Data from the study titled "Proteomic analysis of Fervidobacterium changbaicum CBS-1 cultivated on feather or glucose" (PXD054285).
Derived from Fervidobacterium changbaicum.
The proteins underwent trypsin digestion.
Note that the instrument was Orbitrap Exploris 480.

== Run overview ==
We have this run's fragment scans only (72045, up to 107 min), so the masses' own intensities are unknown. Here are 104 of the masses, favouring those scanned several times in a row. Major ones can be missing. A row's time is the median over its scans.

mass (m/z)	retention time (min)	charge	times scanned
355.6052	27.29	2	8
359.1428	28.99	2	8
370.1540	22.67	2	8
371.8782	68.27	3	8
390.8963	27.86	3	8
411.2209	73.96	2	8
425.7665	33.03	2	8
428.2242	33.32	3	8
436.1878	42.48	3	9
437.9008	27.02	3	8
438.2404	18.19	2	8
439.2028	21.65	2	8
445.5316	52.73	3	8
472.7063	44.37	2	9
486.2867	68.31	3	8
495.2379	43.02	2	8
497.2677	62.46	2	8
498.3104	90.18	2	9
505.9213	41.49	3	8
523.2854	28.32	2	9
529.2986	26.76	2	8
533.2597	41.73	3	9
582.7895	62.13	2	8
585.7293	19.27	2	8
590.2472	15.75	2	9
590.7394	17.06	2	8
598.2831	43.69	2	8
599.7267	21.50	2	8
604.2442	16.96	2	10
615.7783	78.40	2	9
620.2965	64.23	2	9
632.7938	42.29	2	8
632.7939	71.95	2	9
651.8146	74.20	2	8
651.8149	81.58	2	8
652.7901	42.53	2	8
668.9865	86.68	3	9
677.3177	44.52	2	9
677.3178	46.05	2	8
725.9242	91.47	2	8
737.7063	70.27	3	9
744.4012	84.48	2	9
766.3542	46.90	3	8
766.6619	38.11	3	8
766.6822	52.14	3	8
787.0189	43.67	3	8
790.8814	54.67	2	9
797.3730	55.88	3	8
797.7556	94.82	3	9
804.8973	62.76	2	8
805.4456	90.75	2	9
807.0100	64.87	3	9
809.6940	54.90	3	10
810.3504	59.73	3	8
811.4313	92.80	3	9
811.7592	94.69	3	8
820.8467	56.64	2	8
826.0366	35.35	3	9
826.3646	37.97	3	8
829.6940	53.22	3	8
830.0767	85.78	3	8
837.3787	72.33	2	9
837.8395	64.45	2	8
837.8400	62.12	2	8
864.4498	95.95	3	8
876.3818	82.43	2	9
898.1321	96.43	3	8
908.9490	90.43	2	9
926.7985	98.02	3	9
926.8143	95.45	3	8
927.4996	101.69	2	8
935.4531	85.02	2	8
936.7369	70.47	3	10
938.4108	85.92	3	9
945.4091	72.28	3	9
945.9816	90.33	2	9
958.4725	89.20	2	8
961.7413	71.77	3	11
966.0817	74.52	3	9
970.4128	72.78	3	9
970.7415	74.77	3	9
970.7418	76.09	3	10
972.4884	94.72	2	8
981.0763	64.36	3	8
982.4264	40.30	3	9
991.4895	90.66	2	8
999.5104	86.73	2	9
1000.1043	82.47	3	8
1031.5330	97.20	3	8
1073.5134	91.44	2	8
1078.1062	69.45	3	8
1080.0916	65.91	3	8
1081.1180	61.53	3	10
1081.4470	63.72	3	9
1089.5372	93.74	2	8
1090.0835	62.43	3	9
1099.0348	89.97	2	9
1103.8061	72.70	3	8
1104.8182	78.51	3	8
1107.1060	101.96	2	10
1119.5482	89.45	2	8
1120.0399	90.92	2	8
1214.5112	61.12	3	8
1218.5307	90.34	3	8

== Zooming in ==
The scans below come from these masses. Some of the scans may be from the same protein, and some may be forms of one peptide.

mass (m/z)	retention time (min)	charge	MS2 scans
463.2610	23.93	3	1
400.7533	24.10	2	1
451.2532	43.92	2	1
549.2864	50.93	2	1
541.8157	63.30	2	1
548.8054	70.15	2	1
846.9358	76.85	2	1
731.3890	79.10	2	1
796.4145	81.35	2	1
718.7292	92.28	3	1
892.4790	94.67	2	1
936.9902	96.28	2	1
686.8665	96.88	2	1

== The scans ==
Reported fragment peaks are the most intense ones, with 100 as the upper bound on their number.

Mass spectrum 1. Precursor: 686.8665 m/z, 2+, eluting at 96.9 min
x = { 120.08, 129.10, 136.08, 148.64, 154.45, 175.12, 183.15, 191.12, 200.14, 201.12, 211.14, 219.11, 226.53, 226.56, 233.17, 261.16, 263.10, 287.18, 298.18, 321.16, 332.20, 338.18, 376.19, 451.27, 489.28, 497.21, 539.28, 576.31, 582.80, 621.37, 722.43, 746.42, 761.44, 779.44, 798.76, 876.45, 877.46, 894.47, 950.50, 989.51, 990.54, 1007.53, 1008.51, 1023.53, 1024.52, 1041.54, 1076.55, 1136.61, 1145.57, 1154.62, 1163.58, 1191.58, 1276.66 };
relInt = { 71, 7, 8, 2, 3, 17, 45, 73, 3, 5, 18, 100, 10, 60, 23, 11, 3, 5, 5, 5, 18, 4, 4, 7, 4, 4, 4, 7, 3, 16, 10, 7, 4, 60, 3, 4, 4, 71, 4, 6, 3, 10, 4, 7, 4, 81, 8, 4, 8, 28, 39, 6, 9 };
Assigned peaks: y1 +R at 175.12, y2 +Y at 338.18, y3 +L at 451.27, y5 +GL at 621.37, y6 +T at 722.43, y7 +G at 779.44, y8 +D at 894.47, y9 +F at 1041.54, y10 +L at 1154.62, b2 +AF at 219.11, b3 +L at 332.20, y2-NH3 at 321.16, y7-H2O at 761.44, y8-H2O at 876.45, y9-H2O at 1023.53, y9-NH3 at 1024.52, y10-H2O at 1136.61, a2 at 191.12, internal-FL-CO at 233.17, internal-FL at 261.16, internal-FD at 263.10, internal-LFD at 376.19, imm(F) at 120.08, imm(Y) at 136.08, y8-H2O isotope at 877.46
Candidate: AFLFDGTGLLYR [99%]
From: DNA polymerase I (polA, A0ABX5QPK4)

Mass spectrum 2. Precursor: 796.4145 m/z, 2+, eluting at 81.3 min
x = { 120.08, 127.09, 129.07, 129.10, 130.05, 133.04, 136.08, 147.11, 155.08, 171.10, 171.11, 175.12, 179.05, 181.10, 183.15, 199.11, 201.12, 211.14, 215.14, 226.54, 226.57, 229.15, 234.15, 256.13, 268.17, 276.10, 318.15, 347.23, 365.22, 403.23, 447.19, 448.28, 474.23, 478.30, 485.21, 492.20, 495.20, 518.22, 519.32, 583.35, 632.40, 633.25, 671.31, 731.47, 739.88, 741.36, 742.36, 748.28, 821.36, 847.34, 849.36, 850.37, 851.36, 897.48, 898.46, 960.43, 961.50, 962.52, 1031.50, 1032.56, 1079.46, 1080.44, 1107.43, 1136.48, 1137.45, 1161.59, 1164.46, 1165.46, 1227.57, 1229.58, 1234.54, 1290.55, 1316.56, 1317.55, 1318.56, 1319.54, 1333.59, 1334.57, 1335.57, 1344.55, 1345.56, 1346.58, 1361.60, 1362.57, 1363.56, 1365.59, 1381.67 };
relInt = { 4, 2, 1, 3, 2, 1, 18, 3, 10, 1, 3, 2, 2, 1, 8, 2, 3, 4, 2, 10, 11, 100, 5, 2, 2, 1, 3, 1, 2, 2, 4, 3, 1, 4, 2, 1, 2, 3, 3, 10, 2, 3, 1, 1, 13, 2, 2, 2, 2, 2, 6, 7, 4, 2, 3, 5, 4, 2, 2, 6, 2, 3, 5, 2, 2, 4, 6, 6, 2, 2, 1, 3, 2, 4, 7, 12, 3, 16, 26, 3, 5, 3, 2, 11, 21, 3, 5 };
Assigned peaks: y1 +K at 147.11, y2 +S at 234.15, y3 +L at 347.23, y4 +T at 448.28, y5 +A at 519.32, y6 +I at 632.40, y7 +V at 731.47, y10 +ADD at 1032.56, y11 +E at 1161.59, y13 +GY at 1381.67, y14²⁺ +P at 739.88, b2 +IP at 211.14, b3 +G at 268.17, b9 at 960.43, y1-H2O at 129.10, b12-H2O at 1227.57, a2 at 183.15, imm(Y) at 136.08
Candidate: IPGYEADDVIATLSK [99%]
From: DNA polymerase I (polA, A0ABX5QPK4)

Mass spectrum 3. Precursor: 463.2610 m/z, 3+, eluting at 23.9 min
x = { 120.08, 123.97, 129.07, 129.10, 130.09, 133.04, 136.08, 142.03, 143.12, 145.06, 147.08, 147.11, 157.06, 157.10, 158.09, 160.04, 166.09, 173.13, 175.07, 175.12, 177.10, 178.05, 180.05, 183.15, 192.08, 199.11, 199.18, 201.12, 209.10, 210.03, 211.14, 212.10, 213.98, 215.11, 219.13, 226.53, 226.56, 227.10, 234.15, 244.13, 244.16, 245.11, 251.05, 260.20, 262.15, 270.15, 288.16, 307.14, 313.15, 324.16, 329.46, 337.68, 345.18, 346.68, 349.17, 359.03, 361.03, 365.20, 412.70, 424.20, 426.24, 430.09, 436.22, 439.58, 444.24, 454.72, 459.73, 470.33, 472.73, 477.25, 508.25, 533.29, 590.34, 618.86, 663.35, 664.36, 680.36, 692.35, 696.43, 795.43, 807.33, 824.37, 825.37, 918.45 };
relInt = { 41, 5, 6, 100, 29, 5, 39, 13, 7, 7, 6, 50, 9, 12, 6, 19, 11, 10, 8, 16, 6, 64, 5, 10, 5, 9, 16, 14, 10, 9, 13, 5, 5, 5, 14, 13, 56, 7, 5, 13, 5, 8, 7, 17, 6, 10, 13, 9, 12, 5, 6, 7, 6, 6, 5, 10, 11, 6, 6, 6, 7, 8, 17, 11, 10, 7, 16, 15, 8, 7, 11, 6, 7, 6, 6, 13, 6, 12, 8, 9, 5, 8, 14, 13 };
Assigned peaks: y1 +K at 147.11, y2 +L at 260.20, y4 +PL at 470.33, y6 +PE at 696.43, y10²⁺ at 590.34, y11³⁺ +H at 439.58, b2 +AH at 209.10, b3 +R at 365.20, b6 +PET at 692.35, b6²⁺ at 346.68, b8 +PE at 918.45, b8²⁺ at 459.73, b9²⁺ +P at 508.25, y1-H2O at 129.10, y1-NH3 at 130.09, b4-H2O at 444.24, a6 at 664.36
Candidate: AHRPETPEPLLK [99%]
From: DNA polymerase I (polA, A0ABX5QPK4)

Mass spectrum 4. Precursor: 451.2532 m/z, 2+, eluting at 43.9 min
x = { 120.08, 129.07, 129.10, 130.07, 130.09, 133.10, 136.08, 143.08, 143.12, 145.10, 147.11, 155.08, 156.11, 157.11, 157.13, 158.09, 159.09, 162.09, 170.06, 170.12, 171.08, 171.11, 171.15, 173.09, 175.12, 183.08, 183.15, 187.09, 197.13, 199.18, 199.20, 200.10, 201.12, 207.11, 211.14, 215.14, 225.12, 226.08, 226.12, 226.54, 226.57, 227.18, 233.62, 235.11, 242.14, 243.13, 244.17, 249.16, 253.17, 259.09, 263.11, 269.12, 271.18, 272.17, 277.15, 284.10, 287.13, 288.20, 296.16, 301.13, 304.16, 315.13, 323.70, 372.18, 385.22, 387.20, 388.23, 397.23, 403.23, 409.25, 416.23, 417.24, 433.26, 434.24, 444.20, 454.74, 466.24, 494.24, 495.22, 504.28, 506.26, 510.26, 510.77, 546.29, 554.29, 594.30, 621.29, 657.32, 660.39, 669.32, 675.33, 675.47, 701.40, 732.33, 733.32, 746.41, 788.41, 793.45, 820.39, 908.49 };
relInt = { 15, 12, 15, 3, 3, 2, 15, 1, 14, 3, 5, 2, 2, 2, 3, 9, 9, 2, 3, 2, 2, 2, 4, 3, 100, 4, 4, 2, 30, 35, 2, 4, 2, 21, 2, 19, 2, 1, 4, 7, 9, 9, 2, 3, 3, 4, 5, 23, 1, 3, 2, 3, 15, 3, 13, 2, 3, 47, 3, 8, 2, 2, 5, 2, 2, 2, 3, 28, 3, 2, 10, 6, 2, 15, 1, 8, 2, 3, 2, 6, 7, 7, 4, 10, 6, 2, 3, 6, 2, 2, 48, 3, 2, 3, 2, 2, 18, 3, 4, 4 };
Assigned peaks: y1 +R at 175.12, y2 +E at 304.16, y4 +EI at 546.29, y5 +E at 675.33, y6 +L at 788.41, b2 +LL at 227.18, y1-H2O at 157.11, y1-NH3 at 158.09, y2-NH3 at 287.13, y5-H2O at 657.32, a2 at 199.18, internal-LEE at 372.18
Candidate: LLEEIER [99%]
From: DNA polymerase I (polA, A0ABX5QPK4)

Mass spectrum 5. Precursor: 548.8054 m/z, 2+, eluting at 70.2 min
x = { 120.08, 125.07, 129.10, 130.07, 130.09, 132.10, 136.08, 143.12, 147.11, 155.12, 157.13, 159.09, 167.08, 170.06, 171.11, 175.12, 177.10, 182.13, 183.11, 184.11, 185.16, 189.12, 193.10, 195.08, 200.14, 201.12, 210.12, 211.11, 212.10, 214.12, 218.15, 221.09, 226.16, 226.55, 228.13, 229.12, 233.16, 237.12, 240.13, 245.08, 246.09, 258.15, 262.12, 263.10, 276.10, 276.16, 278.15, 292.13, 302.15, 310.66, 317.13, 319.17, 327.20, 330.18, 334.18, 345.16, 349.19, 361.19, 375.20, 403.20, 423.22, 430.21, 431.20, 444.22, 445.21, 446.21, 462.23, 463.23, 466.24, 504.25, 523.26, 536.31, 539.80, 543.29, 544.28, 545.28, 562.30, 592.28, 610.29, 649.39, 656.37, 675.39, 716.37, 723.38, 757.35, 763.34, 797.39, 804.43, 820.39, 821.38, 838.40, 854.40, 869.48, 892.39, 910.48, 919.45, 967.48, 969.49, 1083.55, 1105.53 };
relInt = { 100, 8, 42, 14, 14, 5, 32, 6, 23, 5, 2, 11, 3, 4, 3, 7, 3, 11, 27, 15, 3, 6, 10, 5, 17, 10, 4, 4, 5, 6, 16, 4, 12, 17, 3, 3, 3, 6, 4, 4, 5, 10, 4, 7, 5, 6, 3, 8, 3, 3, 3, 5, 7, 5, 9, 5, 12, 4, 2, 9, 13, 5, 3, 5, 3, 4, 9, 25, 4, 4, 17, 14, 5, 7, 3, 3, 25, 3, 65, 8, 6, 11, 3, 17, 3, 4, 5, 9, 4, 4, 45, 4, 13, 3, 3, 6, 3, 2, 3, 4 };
Assigned peaks: y1 +K at 147.11, y2 +E at 276.16, y3 +F at 423.22, y4 +L at 536.31, y5 +I at 649.39, y7 +GY at 869.48, b2 +QV at 228.13, y1-H2O at 129.10, y1-NH3 at 130.09, y2-H2O at 258.15, b2-H2O at 210.12, b2-NH3 at 211.11, b4-H2O at 430.21, b5-H2O at 543.29, b6-H2O at 656.37, b7-NH3 at 804.43, a2 at 200.14, p-H2O²⁺ at 539.80, internal-GYI at 334.18, imm(F) at 120.08, imm(Y) at 136.08
Candidate: QVGYILFEK [95%]
From: DNA polymerase I (polA, A0ABX5QPK4)
Likely also present: NPPKTWDELVNMAK, charge 3, m/z 548.28; its peaks: b2 at 212.10, y2 at 218.15, y3 at 349.19, y4 at 463.23, y5 at 562.30, y6 at 675.39, y8 at 919.45, y9 at 1105.53

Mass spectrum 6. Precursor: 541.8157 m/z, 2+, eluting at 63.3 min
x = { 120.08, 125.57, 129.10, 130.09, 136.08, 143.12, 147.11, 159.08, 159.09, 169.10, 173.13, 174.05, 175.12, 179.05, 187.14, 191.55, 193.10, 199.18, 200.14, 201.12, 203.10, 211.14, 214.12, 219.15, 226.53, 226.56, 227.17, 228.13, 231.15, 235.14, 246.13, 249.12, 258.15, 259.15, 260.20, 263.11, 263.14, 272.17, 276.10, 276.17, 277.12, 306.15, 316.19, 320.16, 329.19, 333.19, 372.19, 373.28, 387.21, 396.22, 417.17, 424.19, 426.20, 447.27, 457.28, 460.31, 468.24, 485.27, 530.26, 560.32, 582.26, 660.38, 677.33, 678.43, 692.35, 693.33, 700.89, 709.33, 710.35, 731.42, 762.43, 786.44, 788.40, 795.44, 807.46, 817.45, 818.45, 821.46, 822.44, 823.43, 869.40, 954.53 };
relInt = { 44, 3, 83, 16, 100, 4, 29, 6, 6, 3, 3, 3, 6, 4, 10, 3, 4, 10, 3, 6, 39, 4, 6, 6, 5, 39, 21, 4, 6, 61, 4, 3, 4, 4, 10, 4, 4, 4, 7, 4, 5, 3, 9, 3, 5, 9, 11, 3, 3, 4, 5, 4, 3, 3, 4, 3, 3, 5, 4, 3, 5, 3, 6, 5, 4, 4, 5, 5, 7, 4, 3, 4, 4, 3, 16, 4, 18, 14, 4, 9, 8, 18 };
Assigned peaks: y1 +K at 147.11, y2 +I at 260.20, y3 +I at 373.28, y4 +S at 460.31, y6 +FA at 678.43, y7 +E at 807.46, y8 +F at 954.53, b2 +KF at 276.17, b6 at 710.35, b7 +I at 823.43, y1-H2O at 129.10, y1-NH3 at 130.09, b2-NH3 at 259.15, b3-H2O at 387.21, b6-H2O at 692.35, b6-NH3 at 693.33, a7 at 795.44, internal-FEF at 424.19, imm(F) at 120.08
Candidate: KFEFASIIK [99%]
From: DNA polymerase I (polA, A0ABX5QPK4)

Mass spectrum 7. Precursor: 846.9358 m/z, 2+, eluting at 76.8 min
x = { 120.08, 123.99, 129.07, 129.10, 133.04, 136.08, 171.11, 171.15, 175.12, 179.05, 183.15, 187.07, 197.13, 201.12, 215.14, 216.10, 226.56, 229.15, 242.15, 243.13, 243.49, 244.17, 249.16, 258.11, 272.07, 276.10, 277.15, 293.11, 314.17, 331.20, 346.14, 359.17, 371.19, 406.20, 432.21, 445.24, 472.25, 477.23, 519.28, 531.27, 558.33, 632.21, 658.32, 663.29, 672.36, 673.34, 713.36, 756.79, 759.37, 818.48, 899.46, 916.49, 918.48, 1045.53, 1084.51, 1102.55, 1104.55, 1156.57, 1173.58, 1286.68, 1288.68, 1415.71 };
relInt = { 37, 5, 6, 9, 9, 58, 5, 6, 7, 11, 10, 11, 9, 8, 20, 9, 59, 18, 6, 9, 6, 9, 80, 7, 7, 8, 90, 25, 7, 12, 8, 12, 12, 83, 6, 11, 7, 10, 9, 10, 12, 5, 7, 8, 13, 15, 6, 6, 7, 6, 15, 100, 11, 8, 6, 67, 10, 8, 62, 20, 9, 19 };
Assigned peaks: y2 +PK at 244.17, y3 +S at 331.20, y4 +N at 445.24, y5 +L at 558.33, y6 +N at 672.36, y8 +PF at 916.49, y9 +E at 1045.53, y10 +G at 1102.55, y11 +A at 1173.58, y12 +I at 1286.68, y13 +E at 1415.71, b2 +IY at 277.15, b3 +E at 406.20, b4 +I at 519.28, y1-H2O at 129.10, y3-NH3 at 314.17, y8-NH3 at 899.46, y11-NH3 at 1156.57, a2 at 249.16, internal-AG at 129.07, internal-GE at 187.07, internal-EI-CO at 215.14, internal-IAG at 242.15, internal-EI at 243.13, internal-AGE at 258.11, internal-YE at 293.11, internal-PFN at 359.17, internal-EIAG at 371.19, internal-PFNL at 472.25, internal-YEIA at 477.23, imm(F) at 120.08, imm(Y) at 136.08
Candidate: IYEIAGEPFNLNSPK via the M+1 peak [99%]
From: DNA polymerase I (polA, A0ABX5QPK4)

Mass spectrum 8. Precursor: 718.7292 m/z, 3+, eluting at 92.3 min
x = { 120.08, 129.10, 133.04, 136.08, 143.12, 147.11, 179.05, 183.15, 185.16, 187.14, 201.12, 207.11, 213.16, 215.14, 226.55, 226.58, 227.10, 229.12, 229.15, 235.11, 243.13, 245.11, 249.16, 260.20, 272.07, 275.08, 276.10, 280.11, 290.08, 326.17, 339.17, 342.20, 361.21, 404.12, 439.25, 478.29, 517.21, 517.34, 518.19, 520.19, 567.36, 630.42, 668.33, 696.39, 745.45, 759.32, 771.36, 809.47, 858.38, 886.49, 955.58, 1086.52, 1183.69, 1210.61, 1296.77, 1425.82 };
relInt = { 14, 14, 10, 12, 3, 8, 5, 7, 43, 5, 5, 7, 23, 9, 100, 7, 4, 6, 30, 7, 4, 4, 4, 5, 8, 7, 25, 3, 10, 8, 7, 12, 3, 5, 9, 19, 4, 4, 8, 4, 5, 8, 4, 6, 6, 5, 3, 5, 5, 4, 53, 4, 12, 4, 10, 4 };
Assigned peaks: y1 +K at 147.11, y2 +L at 260.20, y4 +KE at 517.34, y5 +L at 630.42, y6 +D at 745.45, y8 +PI at 955.58, y8²⁺ at 478.29, y10 +DI at 1183.69, y11 +I at 1296.77, y12 +E at 1425.82, b2 +LV at 213.16, b3 +E at 342.20, b9 at 1086.52, y1-H2O at 129.10, a2 at 185.16, internal-DIP at 326.17, internal-NC(cam)E at 404.12, internal-IDIP at 439.25, internal-ELNC(cam) at 517.21, internal-C(cam)EID at 518.19, internal-PIDLKE at 696.39, imm(C(cam)) at 133.04
Candidate: LVELNC(cam)EIDIPIDLKELK [99%]
From: DNA polymerase I (polA, A0ABX5QPK4)

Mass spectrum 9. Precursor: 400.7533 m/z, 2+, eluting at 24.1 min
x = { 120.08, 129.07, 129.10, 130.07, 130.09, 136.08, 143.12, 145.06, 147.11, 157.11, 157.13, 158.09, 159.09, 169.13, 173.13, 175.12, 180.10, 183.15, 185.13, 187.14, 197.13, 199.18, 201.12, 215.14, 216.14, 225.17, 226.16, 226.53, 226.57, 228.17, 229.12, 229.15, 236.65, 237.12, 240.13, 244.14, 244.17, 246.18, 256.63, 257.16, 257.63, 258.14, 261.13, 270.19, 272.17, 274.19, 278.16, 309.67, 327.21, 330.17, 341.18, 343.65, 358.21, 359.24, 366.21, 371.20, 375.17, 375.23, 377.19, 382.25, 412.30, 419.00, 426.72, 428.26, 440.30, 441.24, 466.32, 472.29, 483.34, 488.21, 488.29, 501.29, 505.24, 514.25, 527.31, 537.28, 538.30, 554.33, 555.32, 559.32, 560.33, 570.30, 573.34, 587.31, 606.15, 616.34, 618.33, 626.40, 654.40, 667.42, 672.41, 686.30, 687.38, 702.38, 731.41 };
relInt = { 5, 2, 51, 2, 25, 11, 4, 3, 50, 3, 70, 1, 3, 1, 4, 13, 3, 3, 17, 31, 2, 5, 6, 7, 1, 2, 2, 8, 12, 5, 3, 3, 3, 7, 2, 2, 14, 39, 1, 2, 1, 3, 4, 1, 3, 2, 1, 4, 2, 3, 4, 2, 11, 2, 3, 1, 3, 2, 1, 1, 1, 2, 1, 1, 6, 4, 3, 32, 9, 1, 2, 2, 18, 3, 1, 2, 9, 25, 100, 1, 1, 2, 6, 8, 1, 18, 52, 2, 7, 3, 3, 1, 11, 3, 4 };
Assigned peaks: y1 +K at 147.11, y2 +V at 246.18, b2 +RI at 270.19, b3 +G at 327.21, b4 +L at 440.30, b5 +D at 555.32, b5²⁺ at 278.16, b6 +V at 654.40, y1-H2O at 129.10, y1-NH3 at 130.09, y2-H2O at 228.17, y2-NH3 at 229.15, y6-H2O at 626.40, b5-NH3 at 538.30, a4 at 412.30
Candidate: RIGLDVK [35%] or RLGLDVK [10%]
From: DNA polymerase I (polA, A0ABX5QPK4), if the peptide is right
Likely also present: LAGAEIAR, charge 2, m/z 400.74; its peaks: y1 at 175.12, b2 at 185.13, y3 at 359.24, y5 at 559.32, y6 at 616.34, y7 at 687.38

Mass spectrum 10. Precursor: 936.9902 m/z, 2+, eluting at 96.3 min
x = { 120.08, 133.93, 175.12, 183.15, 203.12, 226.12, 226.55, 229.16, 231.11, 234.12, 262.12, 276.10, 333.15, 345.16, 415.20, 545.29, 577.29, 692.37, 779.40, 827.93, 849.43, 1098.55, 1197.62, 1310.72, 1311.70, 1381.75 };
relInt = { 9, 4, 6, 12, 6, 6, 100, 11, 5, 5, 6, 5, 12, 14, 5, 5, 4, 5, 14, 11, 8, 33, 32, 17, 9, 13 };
Assigned peaks: y1 +R at 175.12, y6 at 692.37, y7 +S at 779.40, y10 +YGV at 1098.55, y11 +V at 1197.62, y12 +I at 1310.72, y13 +A at 1381.75, b2 +MV at 231.11, b3 +N at 345.16, a2 at 203.12, internal-NF-CO at 234.12, internal-NF at 262.12, internal-NFA at 333.15, imm(F) at 120.08
Candidate: MVNFAIVYGVSPYGLSR [99%]
From: DNA polymerase I (polA, A0ABX5QPK4)

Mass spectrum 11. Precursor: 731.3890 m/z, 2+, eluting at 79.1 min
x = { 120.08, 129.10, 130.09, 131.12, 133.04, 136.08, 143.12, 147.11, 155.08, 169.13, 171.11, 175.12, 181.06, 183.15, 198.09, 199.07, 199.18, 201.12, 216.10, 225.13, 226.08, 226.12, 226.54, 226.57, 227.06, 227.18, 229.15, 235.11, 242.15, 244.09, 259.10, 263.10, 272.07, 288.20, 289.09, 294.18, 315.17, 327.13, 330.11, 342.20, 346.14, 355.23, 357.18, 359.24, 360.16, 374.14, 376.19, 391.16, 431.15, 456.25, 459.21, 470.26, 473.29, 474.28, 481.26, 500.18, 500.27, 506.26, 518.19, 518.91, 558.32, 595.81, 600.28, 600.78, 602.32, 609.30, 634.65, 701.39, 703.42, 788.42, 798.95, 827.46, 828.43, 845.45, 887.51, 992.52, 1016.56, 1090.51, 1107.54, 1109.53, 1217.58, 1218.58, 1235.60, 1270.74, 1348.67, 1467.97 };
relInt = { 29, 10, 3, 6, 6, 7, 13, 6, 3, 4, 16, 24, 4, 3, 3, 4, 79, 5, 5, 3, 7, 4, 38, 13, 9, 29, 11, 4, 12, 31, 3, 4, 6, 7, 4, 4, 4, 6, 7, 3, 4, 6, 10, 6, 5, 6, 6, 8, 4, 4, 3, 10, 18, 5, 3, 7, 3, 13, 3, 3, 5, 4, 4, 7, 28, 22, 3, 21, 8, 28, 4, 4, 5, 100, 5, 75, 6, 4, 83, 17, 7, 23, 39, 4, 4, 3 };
Assigned peaks: y1 +R at 175.12, y2 +L at 288.20, y3 +A at 359.24, y4 +N at 473.29, y5 +E at 602.32, y6 +V at 701.39, y7 +S at 788.42, y8 +G at 845.45, y9 +F at 992.52, y10 +D at 1107.54, y11 +Q at 1235.60, y12 +L at 1348.67, b2 +LL at 227.18, b3 +Q at 355.23, b4 +D at 470.26, y4-NH3 at 456.25, y10-NH3 at 1090.51, y11-H2O at 1217.58, y11-NH3 at 1218.58, y11-H2O²⁺ at 609.30, a2 at 199.18, internal-QD-CO at 216.10, internal-LQ at 242.15, internal-QD at 244.09, internal-DF at 263.10, internal-LQD at 357.18, internal-QDF at 391.16, imm(F) at 120.08
Candidate: LLQDFGSVENALR [99%]
From: DNA polymerase I (polA, A0ABX5QPK4)

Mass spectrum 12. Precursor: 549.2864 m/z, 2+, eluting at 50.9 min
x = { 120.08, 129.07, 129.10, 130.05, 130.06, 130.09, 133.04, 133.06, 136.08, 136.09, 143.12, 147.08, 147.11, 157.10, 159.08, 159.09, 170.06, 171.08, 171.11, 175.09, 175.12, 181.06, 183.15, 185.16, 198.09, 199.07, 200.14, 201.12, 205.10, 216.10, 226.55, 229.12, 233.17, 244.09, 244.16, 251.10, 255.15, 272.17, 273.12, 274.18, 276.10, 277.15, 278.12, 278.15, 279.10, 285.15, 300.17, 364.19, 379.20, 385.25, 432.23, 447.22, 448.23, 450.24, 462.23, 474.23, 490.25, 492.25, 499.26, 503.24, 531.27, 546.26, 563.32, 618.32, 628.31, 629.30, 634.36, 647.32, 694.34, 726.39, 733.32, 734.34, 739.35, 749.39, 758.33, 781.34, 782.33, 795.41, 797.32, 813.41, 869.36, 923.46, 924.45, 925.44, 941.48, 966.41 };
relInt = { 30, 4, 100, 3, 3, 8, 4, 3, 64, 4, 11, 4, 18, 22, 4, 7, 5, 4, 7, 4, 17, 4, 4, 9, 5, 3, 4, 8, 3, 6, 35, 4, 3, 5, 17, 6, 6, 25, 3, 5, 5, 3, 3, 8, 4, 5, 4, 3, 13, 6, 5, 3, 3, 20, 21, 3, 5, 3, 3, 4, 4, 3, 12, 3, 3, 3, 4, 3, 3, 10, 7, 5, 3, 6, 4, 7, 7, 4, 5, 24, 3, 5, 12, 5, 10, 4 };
Assigned peaks: y1 +K at 147.11, y2 +M at 278.15, y3 +T at 379.20, y4 +A at 450.24, y5 +I at 563.32, y6 +Y at 726.39, y7 +S at 813.41, y8 +Q at 941.48, b2 +GV at 157.10, b3 +Q at 285.15, y1-NH3 at 130.09, y4-H2O at 432.23, y7-H2O at 795.41, y8-H2O at 923.46, y8-NH3 at 924.45, y8-H2O²⁺ at 462.23, a2 at 129.10, internal-QS-H2O at 198.09, internal-QS at 216.10, internal-SY at 251.10, internal-YI at 277.15, internal-SYI at 364.19, imm(Y) at 136.08
Candidate: GVQSYIATMK [99%]
From: DNA polymerase I (polA, A0ABX5QPK4)

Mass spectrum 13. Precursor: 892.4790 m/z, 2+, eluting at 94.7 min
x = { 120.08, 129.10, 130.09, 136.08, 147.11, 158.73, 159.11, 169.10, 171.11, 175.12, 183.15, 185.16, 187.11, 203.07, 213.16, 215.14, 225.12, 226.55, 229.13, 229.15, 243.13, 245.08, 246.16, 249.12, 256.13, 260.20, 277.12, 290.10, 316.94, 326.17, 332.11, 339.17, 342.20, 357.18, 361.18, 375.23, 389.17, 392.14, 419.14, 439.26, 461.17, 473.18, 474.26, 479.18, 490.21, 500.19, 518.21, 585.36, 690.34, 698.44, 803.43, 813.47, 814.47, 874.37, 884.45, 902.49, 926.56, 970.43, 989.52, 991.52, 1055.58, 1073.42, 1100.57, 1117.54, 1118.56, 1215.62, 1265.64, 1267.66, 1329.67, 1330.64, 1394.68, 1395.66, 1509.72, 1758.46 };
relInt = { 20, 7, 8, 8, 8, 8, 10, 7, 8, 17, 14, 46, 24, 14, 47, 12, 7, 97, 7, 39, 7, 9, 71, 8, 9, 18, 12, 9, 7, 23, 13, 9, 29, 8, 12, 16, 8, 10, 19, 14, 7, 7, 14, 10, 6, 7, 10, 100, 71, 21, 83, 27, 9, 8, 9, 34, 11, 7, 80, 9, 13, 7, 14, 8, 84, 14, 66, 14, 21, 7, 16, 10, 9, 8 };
Against scan 8, this peptide measures about 370.22 Da lighter. Recurring here: scan 8's b2, b3, y1 and y2. Moved by the same mass: scan 8's y6 to 375.23 (y3 here), y8 to 585.36 (y5 here), y10 to 813.47 (y7 here), y11 to 926.56 (y8 here), y12 to 1055.58 (y9 here).
Assigned peaks: y1 +K at 147.11, y2 +L at 260.20, y3 +D at 375.23, y5 +PI at 585.36, y6 +I at 698.44, y7 +D at 813.47, y8 +I at 926.56, y9 +E at 1055.58, y10 +C(cam) at 1215.62, y11 +N at 1329.67, b2 +LV at 213.16, b3 +E at 342.20, y1-H2O at 129.10, y1-NH3 at 130.09, a2 at 185.16, internal-DIP at 326.17, internal-ELN-H2O at 339.17, internal-ELN at 357.18, internal-IDIP at 439.26
Candidate: LVELNC(cam)EIDIPIDLK [99%]
From: DNA polymerase I (polA, A0ABX5QPK4)
Likely also present: VSSDEFESVISELDAR, charge 2, m/z 891.92; its peaks: y1 at 175.12, b2 at 187.11, y2 at 246.16, y3 at 361.18, b4 at 389.17, y4 at 474.26, b5 at 518.21, y6 at 690.34, y7 at 803.43, y8 at 902.49, y9 at 989.52, y10 at 1118.56, y11 at 1265.64, y12 at 1394.68

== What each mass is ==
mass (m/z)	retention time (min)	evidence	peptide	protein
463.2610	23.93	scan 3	AHRPETPEPLLK	polA
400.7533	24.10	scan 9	RIGLDVK (only a guess)	polA, if the peptide is right
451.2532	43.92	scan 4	LLEEIER	polA
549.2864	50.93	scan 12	GVQSYIATMK	polA
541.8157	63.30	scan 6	KFEFASIIK	polA
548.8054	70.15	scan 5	QVGYILFEK	polA
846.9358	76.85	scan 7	IYEIAGEPFNLNSPK via the M+1 peak	polA
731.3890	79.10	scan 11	LLQDFGSVENALR	polA
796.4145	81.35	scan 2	IPGYEADDVIATLSK	polA
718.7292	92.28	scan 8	LVELNC(cam)EIDIPIDLKELK	polA
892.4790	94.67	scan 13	LVELNC(cam)EIDIPIDLK	polA
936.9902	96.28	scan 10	MVNFAIVYGVSPYGLSR	polA
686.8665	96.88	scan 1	AFLFDGTGLLYR	polA

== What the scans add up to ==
- Scans 1, 2, 3, 4, 5, 6, 7, 8, 10, 11, 12 and 13: 12 peptides of DNA polymerase I (polA, A0ABX5QPK4). These scans cover residues 4-15, 79-90, 109-123, 213-225, 251-268, 283-291, 317-323, 541-564, 731-747 and 769-778 of its 897 residues. Scan 9 may belong here too.